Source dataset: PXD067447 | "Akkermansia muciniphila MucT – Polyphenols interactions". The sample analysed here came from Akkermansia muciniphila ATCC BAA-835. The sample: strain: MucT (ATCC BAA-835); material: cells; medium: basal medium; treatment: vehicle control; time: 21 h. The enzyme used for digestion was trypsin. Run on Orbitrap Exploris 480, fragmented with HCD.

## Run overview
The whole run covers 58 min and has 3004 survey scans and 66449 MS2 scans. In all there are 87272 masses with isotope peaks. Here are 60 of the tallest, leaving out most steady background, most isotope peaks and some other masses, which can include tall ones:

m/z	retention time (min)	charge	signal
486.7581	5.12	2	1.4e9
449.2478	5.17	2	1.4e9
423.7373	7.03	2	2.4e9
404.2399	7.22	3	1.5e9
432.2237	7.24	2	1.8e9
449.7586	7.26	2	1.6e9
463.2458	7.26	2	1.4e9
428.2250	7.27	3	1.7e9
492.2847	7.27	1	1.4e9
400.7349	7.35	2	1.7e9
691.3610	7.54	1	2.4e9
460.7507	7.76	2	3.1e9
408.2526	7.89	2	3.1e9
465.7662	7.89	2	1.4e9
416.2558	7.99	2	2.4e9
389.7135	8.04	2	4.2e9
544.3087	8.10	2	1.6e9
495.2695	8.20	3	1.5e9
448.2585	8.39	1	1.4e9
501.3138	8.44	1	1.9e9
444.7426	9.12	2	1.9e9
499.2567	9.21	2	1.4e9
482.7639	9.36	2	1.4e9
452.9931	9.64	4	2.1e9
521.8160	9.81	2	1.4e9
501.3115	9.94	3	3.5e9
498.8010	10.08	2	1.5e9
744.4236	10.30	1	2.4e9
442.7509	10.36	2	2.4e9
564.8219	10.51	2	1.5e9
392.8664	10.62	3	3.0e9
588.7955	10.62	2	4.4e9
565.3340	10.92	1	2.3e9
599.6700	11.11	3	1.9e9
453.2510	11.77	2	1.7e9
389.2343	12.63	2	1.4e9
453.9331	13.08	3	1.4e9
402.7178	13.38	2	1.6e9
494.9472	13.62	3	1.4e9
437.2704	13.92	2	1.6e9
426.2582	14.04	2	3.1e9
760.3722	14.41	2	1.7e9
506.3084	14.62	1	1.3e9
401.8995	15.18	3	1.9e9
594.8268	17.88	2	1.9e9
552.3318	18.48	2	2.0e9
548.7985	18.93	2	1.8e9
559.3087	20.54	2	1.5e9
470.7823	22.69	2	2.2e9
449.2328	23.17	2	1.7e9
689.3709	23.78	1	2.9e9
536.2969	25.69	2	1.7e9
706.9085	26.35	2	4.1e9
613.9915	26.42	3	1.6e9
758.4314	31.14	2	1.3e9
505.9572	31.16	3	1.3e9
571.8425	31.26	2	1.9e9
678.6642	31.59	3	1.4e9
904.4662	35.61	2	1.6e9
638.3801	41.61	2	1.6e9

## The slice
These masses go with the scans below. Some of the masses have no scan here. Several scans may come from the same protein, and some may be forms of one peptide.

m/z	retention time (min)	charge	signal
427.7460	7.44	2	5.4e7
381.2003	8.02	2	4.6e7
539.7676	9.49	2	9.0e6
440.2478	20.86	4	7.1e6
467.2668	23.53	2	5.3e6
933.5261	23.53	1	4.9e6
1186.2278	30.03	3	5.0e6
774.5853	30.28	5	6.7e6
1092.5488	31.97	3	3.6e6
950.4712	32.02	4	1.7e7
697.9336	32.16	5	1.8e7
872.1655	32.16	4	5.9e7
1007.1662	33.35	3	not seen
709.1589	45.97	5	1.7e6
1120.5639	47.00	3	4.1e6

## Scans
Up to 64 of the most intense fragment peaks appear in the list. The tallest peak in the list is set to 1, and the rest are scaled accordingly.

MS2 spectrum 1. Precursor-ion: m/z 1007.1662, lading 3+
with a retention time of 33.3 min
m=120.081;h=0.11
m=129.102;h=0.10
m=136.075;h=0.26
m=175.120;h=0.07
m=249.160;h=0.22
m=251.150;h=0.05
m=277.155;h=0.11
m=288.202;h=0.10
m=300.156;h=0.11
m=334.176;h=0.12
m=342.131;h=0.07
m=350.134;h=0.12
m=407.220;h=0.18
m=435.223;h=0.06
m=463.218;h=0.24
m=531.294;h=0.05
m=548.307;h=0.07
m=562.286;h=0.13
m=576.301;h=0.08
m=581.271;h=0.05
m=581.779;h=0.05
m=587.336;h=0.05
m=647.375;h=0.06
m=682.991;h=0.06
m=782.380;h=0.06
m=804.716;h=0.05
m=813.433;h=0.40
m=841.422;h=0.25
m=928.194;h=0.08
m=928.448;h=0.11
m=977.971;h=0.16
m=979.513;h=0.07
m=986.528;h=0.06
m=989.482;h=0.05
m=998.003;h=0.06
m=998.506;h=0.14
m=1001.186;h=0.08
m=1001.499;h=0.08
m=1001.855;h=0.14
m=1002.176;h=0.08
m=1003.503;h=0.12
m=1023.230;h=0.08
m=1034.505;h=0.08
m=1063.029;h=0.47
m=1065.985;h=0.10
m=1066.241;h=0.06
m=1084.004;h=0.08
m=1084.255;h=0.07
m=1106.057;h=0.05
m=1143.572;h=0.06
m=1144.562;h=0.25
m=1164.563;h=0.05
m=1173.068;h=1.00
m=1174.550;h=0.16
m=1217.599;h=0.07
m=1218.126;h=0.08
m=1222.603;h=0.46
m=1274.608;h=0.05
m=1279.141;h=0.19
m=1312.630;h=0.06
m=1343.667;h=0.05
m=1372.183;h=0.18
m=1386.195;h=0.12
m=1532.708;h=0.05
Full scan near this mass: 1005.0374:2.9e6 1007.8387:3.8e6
Possible identities:
#1 IYGELVGYGISADAYHLTAPDPEGRGAAR [confident]
Annotation:
  136.075 imm. Y
  175.120 y1
  249.160 a2
  251.150 internal HL
  277.155 b2
  300.156 internal GEL
  334.176 b3
  342.131 internal DPE
  350.134 internal YGE
  407.220 y8^2+
  435.223 a4
  463.218 b4
  548.307 a5
  576.301 b5
  587.336 y6
  813.433 y8
  841.422 y16^2+
  928.448 y9
  977.971 y19^2+
  998.003 b19^2+
  1001.499 precursor-17^3+
  1034.505 y20^2+
  1063.029 y21^2+
  1143.572 b22-18^2+
  1144.562 y22^2+
  1164.563 y23-17^2+
  1173.068 y23^2+
  1222.603 y24^2+
  1279.141 y25^2+
  1343.667 y26^2+
  1372.183 y27^2+

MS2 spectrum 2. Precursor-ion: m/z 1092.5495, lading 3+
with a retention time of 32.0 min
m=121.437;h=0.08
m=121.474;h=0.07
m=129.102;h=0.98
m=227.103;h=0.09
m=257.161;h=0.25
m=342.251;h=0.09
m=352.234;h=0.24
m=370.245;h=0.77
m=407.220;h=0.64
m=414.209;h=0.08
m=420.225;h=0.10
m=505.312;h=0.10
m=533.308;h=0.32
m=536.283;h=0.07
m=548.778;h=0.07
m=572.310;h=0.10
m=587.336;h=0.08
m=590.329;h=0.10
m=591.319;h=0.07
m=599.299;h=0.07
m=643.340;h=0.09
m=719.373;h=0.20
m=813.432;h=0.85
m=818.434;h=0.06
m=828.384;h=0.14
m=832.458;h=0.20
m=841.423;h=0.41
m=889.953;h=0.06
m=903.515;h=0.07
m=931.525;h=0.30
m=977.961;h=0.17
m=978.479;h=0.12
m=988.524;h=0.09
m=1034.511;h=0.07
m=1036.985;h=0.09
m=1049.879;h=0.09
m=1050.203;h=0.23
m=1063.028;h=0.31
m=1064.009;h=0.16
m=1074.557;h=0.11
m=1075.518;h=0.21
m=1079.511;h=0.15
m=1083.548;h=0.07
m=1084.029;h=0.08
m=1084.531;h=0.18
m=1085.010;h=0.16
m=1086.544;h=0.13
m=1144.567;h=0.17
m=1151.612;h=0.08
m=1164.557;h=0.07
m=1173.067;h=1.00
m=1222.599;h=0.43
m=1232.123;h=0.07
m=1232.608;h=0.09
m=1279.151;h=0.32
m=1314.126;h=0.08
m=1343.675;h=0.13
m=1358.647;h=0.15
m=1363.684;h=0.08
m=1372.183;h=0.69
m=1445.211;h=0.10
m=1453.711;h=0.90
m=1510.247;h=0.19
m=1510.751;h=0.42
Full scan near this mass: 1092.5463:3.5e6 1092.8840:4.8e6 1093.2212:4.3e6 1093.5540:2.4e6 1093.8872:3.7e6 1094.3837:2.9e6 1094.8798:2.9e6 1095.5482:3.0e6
Relative to scan 1, the neutral mass is about 256.15 Da heavier. Shared peaks include that scan's y20^2+, y21^2+, y22^2+, y23^2+, y24^2+, y25^2+, y26^2+ and y27^2+. Shifted by that mass: scan 1's b2 to 533.308 (b5 here), b3 to 590.329 (b6 here), b4 to 719.373 (b7 here), b5 to 832.458 (b8 here).
Possible identities:
#1 GAKIYGELVGYGISADAYHLTAPDPEGRGAAR [confident]
Annotation:
  227.103 internal PE
  257.161 b3
  342.251 a4
  352.234 b4-18
  370.245 b4
  407.220 y8^2+
  505.312 a5
  533.308 b5
  548.778 y11^2+
  587.336 y6
  590.329 b6
  599.299 y12^2+
  719.373 b7
  813.432 y8
  832.458 b8
  841.423 y16^2+
  931.525 b9
  977.961 y19^2+
  1034.511 y20^2+
  1063.028 y21^2+
  1086.544 precursor-18^3+
  1144.567 y22^2+
  1151.612 b11
  1164.557 y23-17^2+
  1173.067 y23^2+
  1222.599 y24^2+
  1232.123 b24^2+
  1279.151 y25^2+
  1343.675 y26^2+
  1372.183 y27^2+
  1453.711 y28^2+
  1510.247 y29^2+
  1510.751 y29^2+ 13C

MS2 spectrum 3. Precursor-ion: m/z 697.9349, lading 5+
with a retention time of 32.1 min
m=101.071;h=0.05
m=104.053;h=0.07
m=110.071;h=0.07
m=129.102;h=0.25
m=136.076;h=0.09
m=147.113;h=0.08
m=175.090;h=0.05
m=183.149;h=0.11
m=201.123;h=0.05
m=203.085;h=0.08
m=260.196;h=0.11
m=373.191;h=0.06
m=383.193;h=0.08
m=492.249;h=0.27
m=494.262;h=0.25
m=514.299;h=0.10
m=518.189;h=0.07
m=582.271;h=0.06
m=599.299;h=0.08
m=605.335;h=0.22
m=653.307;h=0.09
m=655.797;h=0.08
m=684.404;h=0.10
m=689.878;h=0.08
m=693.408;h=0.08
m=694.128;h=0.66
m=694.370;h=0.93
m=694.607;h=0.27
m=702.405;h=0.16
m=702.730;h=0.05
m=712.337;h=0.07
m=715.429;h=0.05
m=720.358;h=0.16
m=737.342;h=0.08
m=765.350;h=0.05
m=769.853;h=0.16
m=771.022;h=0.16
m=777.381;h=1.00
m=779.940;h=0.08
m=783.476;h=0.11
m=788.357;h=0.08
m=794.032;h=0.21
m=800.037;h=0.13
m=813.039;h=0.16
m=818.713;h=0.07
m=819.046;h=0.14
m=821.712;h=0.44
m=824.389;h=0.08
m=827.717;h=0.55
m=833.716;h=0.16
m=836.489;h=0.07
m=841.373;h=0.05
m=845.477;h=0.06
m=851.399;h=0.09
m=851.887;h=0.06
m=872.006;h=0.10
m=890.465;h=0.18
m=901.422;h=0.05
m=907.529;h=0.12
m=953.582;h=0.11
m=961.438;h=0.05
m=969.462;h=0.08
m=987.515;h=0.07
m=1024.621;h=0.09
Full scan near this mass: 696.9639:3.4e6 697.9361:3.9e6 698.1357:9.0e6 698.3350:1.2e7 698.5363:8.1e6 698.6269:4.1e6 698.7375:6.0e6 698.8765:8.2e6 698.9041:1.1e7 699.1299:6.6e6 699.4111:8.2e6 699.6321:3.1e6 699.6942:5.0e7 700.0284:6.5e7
Possible identities:
#1 MALEHAGMKPEDIDYVNTHGTSTPLGDICEIK [confident]
Annotation:
  104.053 imm. M
  110.071 imm. H
  129.102 y1-18
  136.076 imm. Y
  147.113 y1
  175.090 a2
  203.085 b2
  260.196 y2
  383.193 internal PLGD
  492.249 y4
  494.262 y9^2+
  582.271 b5
  605.335 y5
  653.307 b6
  655.797 b12^2+
  712.337 b13^2+
  720.358 y6
  737.342 b20^3+
  769.853 b14^2+
  771.022 b21^3+
  777.381 y7
  800.037 b22^3+
  833.716 b23^3+
  841.373 b8
  890.465 y8
  969.462 b9
  987.515 y9
Likely co-fragmented peptide: MLQAGIVGLPNVGK/2 at m/z 698.90, with b3 373.191, y5 514.299, y7 684.404, y8 783.476, y10 953.582, y11 1024.621

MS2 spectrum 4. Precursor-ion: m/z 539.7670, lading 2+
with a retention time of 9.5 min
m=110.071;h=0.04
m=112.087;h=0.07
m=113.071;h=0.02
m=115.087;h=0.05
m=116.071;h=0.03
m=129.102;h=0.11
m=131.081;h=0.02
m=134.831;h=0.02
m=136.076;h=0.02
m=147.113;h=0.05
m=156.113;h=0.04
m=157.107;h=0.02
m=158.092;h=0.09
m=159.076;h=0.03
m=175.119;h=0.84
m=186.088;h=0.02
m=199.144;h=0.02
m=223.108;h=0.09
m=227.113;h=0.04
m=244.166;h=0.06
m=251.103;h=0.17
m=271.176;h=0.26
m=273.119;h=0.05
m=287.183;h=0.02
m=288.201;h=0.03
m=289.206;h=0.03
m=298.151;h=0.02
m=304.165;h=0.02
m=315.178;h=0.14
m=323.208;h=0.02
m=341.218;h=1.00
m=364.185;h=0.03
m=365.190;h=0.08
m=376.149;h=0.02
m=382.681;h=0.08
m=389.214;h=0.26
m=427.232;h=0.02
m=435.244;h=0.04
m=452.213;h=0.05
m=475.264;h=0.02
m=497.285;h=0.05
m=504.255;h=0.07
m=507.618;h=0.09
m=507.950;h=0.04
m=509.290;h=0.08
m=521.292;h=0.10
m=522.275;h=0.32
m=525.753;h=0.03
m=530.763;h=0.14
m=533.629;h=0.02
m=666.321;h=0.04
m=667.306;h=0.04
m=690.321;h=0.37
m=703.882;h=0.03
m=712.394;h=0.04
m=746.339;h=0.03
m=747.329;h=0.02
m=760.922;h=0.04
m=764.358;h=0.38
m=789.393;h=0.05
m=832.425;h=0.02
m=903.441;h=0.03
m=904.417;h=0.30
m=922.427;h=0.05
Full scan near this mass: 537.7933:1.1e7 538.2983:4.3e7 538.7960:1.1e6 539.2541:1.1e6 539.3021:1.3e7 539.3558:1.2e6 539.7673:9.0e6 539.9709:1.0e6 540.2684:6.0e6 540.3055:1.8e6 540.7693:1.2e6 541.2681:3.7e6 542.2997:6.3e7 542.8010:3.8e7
Possible identities:
#1 ASRPYDVDR [confident]
Annotation:
  112.087 imm. R-17
  131.081 a2
  136.076 imm. Y
  157.107 y1-18
  158.092 y1-17
  159.076 b2
  175.119 y1
  273.119 y2-17
  287.183 a3
  298.151 b3-17
  315.178 b3
  376.149 internal PYD
  382.681 y6^2+
  389.214 y3
  504.255 internal SRPY
  530.763 precursor-18^2+
  667.306 y5
  690.321 b6
  747.329 y6-17
  764.358 y6
  789.393 b7
  903.441 y7-17
  904.417 b8

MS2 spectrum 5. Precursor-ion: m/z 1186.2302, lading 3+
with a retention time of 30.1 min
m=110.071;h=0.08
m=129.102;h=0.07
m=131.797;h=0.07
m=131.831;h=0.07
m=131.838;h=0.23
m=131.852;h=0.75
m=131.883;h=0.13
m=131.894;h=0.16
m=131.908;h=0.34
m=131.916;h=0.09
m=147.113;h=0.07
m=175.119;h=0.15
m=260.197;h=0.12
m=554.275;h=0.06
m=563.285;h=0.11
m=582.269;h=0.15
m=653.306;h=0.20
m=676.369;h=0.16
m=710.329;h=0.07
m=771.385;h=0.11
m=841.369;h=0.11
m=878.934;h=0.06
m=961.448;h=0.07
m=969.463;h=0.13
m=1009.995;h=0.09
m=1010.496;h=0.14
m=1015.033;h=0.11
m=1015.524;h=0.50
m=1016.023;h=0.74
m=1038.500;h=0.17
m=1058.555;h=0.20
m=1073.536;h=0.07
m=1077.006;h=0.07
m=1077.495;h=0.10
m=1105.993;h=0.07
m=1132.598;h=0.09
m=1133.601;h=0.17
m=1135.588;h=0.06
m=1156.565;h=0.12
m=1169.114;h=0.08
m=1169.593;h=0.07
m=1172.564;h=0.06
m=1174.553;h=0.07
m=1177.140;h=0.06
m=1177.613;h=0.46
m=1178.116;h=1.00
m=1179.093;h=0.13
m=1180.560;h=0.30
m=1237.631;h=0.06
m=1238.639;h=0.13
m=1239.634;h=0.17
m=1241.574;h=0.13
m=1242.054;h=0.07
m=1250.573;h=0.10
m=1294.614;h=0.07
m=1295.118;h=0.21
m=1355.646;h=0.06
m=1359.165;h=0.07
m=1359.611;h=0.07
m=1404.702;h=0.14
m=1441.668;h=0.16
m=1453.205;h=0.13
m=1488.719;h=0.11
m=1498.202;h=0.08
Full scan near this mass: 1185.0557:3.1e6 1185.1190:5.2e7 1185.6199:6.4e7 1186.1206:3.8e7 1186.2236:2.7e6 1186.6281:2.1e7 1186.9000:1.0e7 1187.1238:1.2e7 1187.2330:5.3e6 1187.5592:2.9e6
Possible identities:
#1 MALEHAGMKPEDIDYVNTHGTSTPLGDIC[+71.0371]EIK [possible]
Annotation:
  110.071 imm. H
  129.102 y1-18
  147.113 y1
  260.197 y2
  554.275 a5
  563.285 y4
  582.269 b5
  653.306 b6
  676.369 y5
  710.329 b7
  771.385 y14^2+
  841.369 b8
  878.934 y16^2+
  969.463 b9
  1009.995 y18^2+
  1010.496 y18^2+ 13C
  1058.555 y9
  1172.564 y21-18^2+
  1180.560 precursor-17^3+
  1294.614 y23^2+
  1295.118 y23^2+ 13C
  1404.702 y13

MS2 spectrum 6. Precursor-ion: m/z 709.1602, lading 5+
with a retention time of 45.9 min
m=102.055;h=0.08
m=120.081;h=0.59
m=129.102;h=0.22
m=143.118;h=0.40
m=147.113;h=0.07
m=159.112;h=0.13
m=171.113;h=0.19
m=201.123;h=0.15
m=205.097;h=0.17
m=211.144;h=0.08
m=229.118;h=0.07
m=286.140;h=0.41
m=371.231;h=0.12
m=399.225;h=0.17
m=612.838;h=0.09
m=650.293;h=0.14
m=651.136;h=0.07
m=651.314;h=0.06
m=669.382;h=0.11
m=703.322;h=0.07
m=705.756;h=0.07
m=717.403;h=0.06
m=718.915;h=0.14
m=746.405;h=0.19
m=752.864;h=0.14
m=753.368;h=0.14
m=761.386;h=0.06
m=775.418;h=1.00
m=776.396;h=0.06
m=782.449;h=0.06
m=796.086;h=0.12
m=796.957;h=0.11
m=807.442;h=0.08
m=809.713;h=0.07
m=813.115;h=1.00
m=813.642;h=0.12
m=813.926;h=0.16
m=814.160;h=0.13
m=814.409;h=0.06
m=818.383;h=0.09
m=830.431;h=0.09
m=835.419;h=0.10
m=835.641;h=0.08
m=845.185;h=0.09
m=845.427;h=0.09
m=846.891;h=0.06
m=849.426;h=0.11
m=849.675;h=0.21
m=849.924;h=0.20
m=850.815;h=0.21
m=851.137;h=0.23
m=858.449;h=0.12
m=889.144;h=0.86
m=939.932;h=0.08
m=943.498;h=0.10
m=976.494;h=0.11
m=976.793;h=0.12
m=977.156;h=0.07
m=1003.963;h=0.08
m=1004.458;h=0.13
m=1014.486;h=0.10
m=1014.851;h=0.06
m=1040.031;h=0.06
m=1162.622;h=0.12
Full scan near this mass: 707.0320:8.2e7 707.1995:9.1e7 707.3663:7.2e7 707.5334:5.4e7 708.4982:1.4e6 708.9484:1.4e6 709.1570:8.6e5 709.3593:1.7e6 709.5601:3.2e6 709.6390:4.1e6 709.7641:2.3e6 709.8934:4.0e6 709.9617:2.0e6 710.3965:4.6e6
Possible identities: no peptide assigned

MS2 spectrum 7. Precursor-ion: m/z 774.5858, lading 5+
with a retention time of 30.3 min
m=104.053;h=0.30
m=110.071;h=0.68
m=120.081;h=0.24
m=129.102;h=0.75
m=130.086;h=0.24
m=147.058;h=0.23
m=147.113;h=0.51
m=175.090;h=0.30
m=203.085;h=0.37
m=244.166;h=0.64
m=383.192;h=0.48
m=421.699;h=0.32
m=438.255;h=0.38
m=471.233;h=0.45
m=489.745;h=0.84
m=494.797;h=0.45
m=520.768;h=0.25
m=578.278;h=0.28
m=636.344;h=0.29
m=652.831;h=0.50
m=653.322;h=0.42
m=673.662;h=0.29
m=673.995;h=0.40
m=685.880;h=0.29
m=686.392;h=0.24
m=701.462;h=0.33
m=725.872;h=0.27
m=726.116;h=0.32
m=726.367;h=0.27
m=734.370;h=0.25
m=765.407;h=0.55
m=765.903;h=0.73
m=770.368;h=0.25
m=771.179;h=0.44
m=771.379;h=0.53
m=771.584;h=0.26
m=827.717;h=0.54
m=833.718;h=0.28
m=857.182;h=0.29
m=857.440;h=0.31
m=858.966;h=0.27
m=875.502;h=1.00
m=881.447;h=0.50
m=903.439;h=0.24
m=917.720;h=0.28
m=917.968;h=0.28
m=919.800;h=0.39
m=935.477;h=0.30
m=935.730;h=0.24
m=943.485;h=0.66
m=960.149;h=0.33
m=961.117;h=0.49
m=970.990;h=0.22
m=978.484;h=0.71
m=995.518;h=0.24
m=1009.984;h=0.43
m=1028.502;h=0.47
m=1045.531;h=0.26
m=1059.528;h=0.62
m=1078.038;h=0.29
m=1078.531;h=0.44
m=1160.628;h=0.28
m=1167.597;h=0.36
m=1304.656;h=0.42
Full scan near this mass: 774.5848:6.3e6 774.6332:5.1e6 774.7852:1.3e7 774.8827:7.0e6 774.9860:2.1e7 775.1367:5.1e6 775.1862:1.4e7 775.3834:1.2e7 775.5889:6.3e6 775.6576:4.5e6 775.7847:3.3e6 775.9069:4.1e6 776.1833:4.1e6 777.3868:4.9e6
Possible identities:
#1 MALEHAGMKPEDIDYVNTHGTSTPLGDIC[+71.0371]EIKAIK [possible]
Annotation:
  104.053 imm. M
  110.071 imm. H
  129.102 y1-18
  130.086 y1-17
  147.113 y1
  175.090 a2
  203.085 b2
  383.192 internal PLGD
  438.255 y7^2+
  494.797 y8^2+
  701.462 y6
  771.179 precursor-17^5+
  771.379 precursor-17^5+ 13C
  771.584 precursor-17^5+ 13C2
  833.718 b23^3+
  858.966 y16^2+
  875.502 y7
  961.117 b27^3+
  1160.628 y10

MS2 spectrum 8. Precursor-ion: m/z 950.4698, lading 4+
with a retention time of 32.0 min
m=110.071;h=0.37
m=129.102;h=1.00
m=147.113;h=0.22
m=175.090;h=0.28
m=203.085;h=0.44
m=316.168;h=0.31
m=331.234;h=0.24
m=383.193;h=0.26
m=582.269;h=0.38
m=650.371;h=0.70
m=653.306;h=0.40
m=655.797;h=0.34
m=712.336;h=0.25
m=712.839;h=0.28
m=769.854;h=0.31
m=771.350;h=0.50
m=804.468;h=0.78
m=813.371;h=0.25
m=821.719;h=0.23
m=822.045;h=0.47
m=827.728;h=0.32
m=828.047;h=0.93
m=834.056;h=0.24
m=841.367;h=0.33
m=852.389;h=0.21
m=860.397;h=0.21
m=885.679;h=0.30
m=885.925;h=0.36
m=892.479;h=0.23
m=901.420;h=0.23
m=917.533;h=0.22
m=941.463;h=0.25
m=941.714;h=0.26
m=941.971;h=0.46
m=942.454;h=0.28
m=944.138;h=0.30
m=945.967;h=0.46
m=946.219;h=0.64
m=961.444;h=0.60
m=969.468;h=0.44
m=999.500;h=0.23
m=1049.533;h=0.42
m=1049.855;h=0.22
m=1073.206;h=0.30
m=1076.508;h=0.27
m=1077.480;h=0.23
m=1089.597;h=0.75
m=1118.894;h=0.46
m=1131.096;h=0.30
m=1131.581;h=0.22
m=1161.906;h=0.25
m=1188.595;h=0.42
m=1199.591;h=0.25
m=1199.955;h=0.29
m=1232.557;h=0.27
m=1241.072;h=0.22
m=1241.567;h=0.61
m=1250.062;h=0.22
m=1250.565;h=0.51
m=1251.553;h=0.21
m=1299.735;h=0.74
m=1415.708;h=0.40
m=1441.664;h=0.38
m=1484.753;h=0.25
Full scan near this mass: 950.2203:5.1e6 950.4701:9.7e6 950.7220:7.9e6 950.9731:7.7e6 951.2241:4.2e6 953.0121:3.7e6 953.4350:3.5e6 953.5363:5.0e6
Relative to scan 3, this peptide measures about 313.21 Da heavier. The peaks in common include that scan's b5, b6, b8, b9, b12^2+, b13^2+, b14^2+ and y1.
Possible identities:
#1 MALEHAGMKPEDIDYVN[+0.9840]THGTSTPLGDICEIKAIK [likely]
#2 MALEHAGMKPEDIDYVNTHGTSTPLGDICEIKAIK isolated at M+1 [unlikely]
The extra dalton could be deamidation or an isotope peak.
Annotation, taking the likeliest candidate:
  110.071 imm. H
  129.102 y1-18
  147.113 y1
  175.090 a2
  203.085 b2
  316.168 b3
  331.234 y3
  383.193 internal PLGD
  582.269 b5
  650.371 y12^2+
  653.306 b6
  655.797 b12^2+
  712.336 b13^2+
  712.839 b13^2+ 13C
  769.854 b14^2+
  771.350 b21^3+
  804.468 y7
  813.371 a8
  834.056 b23^3+
  841.367 b8
  917.533 y8
  944.138 y26^3+
  945.967 precursor-18^4+
  946.219 precursor-17^4+
  961.444 b27^3+
  969.468 b9
  1049.533 y20^2+
  1073.206 y30^3+
  1077.480 b19^2+
  1089.597 y10
  1118.894 y31^3+
  1131.096 y21^2+
  1161.906 y32^3+
  1188.595 y22^2+
  1199.591 y33^3+
  1241.567 b23-18^2+
  1250.565 b23^2+
  1299.735 y12
  1415.708 y26^2+
  1441.664 b27^2+

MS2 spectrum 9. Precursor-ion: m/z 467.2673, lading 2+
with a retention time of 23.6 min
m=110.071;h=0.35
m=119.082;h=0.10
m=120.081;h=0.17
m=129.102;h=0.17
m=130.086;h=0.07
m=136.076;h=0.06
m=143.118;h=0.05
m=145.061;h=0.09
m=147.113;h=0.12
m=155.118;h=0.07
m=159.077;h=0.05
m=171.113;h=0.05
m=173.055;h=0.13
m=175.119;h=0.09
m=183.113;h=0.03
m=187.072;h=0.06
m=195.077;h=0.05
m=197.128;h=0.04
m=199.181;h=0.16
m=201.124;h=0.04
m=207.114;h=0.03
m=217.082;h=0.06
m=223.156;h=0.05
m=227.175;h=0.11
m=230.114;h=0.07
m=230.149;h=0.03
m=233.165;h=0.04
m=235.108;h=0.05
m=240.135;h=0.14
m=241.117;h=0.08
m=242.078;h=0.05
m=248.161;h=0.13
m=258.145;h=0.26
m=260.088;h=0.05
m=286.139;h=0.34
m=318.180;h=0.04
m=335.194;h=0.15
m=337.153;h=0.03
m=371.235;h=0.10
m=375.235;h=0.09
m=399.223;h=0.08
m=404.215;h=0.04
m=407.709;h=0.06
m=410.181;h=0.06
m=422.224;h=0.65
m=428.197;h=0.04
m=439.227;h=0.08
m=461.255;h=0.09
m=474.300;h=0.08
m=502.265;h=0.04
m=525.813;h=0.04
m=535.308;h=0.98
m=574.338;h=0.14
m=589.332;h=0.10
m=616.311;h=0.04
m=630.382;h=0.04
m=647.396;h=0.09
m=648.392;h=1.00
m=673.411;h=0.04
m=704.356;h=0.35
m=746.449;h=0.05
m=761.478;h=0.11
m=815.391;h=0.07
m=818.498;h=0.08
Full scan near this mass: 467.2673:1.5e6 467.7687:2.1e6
Possible identities:
#1 N[+0.9840]GLLISSTK [confident]
Annotation:
  129.102 y1-18
  130.086 y1-17
  143.118 internal GL-28
  145.061 a2
  147.113 y1
  171.113 internal GL
  173.055 b2
  183.113 internal IS-18
  199.181 internal LL-28
  201.124 internal IS
  227.175 internal LL
  230.149 y2-18
  248.161 y2
  258.145 a3
  286.139 b3
  335.194 y3
  399.223 b4
  404.215 y4-18
  422.224 y4
  535.308 y5
  630.382 y6-18
  648.392 y6
  761.478 y7
  818.498 y8

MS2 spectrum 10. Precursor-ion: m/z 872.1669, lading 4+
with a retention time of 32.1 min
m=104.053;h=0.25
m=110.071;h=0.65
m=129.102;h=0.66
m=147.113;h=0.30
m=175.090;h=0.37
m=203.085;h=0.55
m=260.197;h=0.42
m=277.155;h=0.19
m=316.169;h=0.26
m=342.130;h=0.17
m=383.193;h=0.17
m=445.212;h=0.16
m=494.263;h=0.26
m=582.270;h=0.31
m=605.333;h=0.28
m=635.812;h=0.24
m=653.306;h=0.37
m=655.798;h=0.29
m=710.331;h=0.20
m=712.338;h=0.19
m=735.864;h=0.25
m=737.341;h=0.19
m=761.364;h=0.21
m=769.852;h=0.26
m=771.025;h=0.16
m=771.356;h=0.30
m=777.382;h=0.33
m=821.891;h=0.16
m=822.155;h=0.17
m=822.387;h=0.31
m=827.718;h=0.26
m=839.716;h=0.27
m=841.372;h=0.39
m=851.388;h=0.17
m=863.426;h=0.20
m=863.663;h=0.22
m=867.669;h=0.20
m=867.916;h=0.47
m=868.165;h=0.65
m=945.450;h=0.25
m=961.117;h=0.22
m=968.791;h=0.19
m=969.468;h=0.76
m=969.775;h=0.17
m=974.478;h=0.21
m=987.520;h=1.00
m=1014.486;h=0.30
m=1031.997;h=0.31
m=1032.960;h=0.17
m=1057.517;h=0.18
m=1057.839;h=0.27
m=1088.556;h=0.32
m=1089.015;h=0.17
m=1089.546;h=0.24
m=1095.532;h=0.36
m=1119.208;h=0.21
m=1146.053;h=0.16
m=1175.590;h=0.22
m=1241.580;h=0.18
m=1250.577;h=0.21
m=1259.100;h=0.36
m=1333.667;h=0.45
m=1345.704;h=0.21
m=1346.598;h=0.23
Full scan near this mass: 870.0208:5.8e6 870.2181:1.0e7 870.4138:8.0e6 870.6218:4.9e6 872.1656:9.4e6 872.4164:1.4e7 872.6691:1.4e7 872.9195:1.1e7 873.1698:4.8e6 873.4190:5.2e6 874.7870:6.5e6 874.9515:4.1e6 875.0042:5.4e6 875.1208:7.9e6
The same neutral mass as scan 3, in a different charge state and at about the same time. Shared peaks include scan 3's b20^3+, b21^3+, y1, y2, y5, y7, y9 and y9^2+.
Possible identities:
#1 MALEHAGMKPEDIDYVNTHGTSTPLGDICEIK [confident]
Annotation:
  104.053 imm. M
  110.071 imm. H
  129.102 y1-18
  147.113 y1
  175.090 a2
  203.085 b2
  260.197 y2
  316.169 b3
  342.130 internal PED
  383.193 internal PLGD
  445.212 b4
  494.263 y9^2+
  582.270 b5
  605.333 y5
  653.306 b6
  655.798 b12^2+
  710.331 b7
  712.338 b13^2+
  735.864 y14^2+
  737.341 b20^3+
  769.852 b14^2+
  771.025 b21^3+
  771.356 b21^3+ 13C
  777.382 y7
  841.372 b8
  851.388 b15^2+
  867.669 precursor-18^4+
  867.916 precursor-17^4+
  868.165 precursor-17^4+ 13C
  961.117 b27^3+
  968.791 y27^3+
  969.468 b9
  974.478 y18^2+
  987.520 y9
  1014.486 y28^3+
  1031.997 y19^2+
  1088.556 y10
  1146.053 y21^2+
  1175.590 y11
  1250.577 y23-17^2+
  1259.100 y23^2+
  1333.667 y13

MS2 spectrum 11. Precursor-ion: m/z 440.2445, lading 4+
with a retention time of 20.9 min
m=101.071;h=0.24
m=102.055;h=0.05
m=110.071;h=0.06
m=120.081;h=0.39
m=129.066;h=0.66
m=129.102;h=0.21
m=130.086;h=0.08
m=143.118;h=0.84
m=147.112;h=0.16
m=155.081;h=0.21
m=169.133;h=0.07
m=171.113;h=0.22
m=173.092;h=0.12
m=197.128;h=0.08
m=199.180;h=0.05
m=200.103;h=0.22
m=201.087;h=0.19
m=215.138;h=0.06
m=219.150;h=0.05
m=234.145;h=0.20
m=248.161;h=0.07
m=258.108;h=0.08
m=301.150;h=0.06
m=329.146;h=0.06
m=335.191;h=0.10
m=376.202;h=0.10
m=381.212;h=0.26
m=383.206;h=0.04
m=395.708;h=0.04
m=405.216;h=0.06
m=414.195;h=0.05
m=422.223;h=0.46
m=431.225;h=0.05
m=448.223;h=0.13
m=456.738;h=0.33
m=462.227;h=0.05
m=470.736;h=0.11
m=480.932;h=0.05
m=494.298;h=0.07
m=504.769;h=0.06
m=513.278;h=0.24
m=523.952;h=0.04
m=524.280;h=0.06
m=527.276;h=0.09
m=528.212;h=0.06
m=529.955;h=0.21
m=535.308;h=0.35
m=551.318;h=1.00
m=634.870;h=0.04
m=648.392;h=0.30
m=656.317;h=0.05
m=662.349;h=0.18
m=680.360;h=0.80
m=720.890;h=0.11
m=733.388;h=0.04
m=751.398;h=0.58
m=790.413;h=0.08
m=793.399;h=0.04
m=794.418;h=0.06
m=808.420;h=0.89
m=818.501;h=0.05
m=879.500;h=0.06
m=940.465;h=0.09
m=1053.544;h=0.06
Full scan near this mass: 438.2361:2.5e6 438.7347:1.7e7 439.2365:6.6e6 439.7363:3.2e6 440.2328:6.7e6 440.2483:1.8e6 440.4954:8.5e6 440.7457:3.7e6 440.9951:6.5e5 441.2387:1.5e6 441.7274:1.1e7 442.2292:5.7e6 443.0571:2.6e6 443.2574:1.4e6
Against scan 9, the neutral mass is about 824.43 Da heavier. Recurring here: that scan's y1, y2, y3, y4, y5, y6 and y8.
Possible identities:
#1 AVFGDHAKNGLLISSTK [confident]
Annotation:
  110.071 imm. H
  120.081 imm. F
  129.102 y1-18
  130.086 y1-17
  143.118 a2
  147.112 y1
  171.113 b2
  248.161 y2
  335.191 y3
  422.223 y4
  462.227 b9-17^2+
  470.736 b9^2+
  480.932 y14^3+
  529.955 y15^3+
  535.308 y5
  634.870 y12^2+
  648.392 y6
  720.890 y14^2+
  818.501 y8
  940.465 b9
Likely co-fragmented peptide: AGAEGLFSK/2 at m/z 440.23, with b2 129.066, b3 200.103, y2 234.145, b4 329.146, y3 381.212, y4 494.298, y5 551.318, y6 680.360, y7 751.398, y8 808.420

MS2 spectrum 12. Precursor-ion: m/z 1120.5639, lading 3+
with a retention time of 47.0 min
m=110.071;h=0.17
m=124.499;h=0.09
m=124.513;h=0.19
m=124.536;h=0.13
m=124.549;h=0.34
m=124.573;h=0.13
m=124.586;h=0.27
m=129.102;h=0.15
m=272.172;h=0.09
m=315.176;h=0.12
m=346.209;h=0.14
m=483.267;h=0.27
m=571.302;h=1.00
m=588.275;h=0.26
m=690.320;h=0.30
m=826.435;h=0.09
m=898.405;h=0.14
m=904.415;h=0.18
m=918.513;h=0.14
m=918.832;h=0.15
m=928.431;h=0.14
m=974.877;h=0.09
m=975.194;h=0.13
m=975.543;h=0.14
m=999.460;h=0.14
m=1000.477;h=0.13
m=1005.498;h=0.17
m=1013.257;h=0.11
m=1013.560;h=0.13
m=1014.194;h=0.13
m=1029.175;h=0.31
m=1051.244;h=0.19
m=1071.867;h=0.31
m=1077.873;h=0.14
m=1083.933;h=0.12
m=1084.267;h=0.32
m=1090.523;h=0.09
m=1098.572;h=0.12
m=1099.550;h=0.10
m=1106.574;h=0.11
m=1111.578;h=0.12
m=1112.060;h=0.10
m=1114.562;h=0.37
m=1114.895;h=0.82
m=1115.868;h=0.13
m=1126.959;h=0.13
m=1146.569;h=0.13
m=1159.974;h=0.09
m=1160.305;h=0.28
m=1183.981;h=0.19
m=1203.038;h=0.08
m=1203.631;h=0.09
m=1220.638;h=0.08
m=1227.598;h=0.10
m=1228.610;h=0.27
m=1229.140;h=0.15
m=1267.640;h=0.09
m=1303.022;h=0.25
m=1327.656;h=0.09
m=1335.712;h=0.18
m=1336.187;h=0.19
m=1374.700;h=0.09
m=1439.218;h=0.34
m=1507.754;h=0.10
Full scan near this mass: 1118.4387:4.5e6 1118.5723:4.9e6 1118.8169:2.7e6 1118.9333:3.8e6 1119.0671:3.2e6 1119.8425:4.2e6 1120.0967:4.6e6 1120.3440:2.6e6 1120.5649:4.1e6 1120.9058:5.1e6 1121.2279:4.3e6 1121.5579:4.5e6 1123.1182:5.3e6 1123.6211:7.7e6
Against scan 4, this peptide measures about 2281.15 Da heavier. The peaks in common include that scan's b3, b6 and b8.
Possible identities:
#1 ASRPYDVDRDGFVMGEGAGVVILETLEHAQK [probable]
Annotation:
  110.071 imm. H
  129.102 y1-18
  315.176 b3
  346.209 y3
  483.267 y4
  588.275 b10^2+
  690.320 b6
  826.435 y7
  898.405 b16^2+
  904.415 b8
  1114.562 precursor-18^3+
  1114.895 precursor-17^3+
  1146.569 b22^2+
  1228.610 y23^2+
  1267.640 b24^2+
  1374.700 b26^2+
  1439.218 b27^2+
  1507.754 b28^2+

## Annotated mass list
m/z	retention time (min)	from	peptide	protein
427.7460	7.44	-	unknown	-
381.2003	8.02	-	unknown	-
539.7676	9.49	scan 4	ASRPYDVDR	3-oxoacyl-[acyl-carrier-protein] synthase 2 (B2UKM8)
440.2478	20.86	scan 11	AVFGDHAKNGLLISSTK	3-oxoacyl-[acyl-carrier-protein] synthase 2 (B2UKM8)
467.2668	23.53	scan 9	N[+0.9840]GLLISSTK	3-oxoacyl-[acyl-carrier-protein] synthase 2 (B2UKM8)
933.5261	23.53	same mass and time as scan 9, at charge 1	N[+0.9840]GLLISSTK	3-oxoacyl-[acyl-carrier-protein] synthase 2 (B2UKM8)
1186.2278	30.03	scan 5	MALEHAGMKPEDIDYVNTHGTSTPLGDIC[+71.0371]EIK (only a guess)	3-oxoacyl-[acyl-carrier-protein] synthase 2 (B2UKM8), if the peptide is right
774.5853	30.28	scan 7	MALEHAGMKPEDIDYVNTHGTSTPLGDIC[+71.0371]EIKAIK (only a guess)	3-oxoacyl-[acyl-carrier-protein] synthase 2 (B2UKM8), if the peptide is right
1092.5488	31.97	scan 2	GAKIYGELVGYGISADAYHLTAPDPEGRGAAR	3-oxoacyl-[acyl-carrier-protein] synthase 2 (B2UKM8)
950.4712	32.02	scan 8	MALEHAGMKPEDIDYVN[+0.9840]THGTSTPLGDICEIKAIK (uncertain)	3-oxoacyl-[acyl-carrier-protein] synthase 2 (B2UKM8), if the peptide is right
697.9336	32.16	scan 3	MALEHAGMKPEDIDYVNTHGTSTPLGDICEIK	3-oxoacyl-[acyl-carrier-protein] synthase 2 (B2UKM8)
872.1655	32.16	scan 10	MALEHAGMKPEDIDYVNTHGTSTPLGDICEIK	3-oxoacyl-[acyl-carrier-protein] synthase 2 (B2UKM8)
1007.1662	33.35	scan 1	IYGELVGYGISADAYHLTAPDPEGRGAAR	3-oxoacyl-[acyl-carrier-protein] synthase 2 (B2UKM8)
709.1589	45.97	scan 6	unknown	-
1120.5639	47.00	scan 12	ASRPYDVDRDGFVMGEGAGVVILETLEHAQK	3-oxoacyl-[acyl-carrier-protein] synthase 2 (B2UKM8)

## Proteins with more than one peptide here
- Scans 1, 2, 3, 4, 9, 10, 11 and 12: 7 peptides of 3-oxoacyl-[acyl-carrier-protein] synthase 2 (Amuc_1327, B2UKM8). These scans cover residues 220-250, 252-283, 287-318 and 322-338 of its 415 residues. Scans 5, 7 and 8 may belong here too.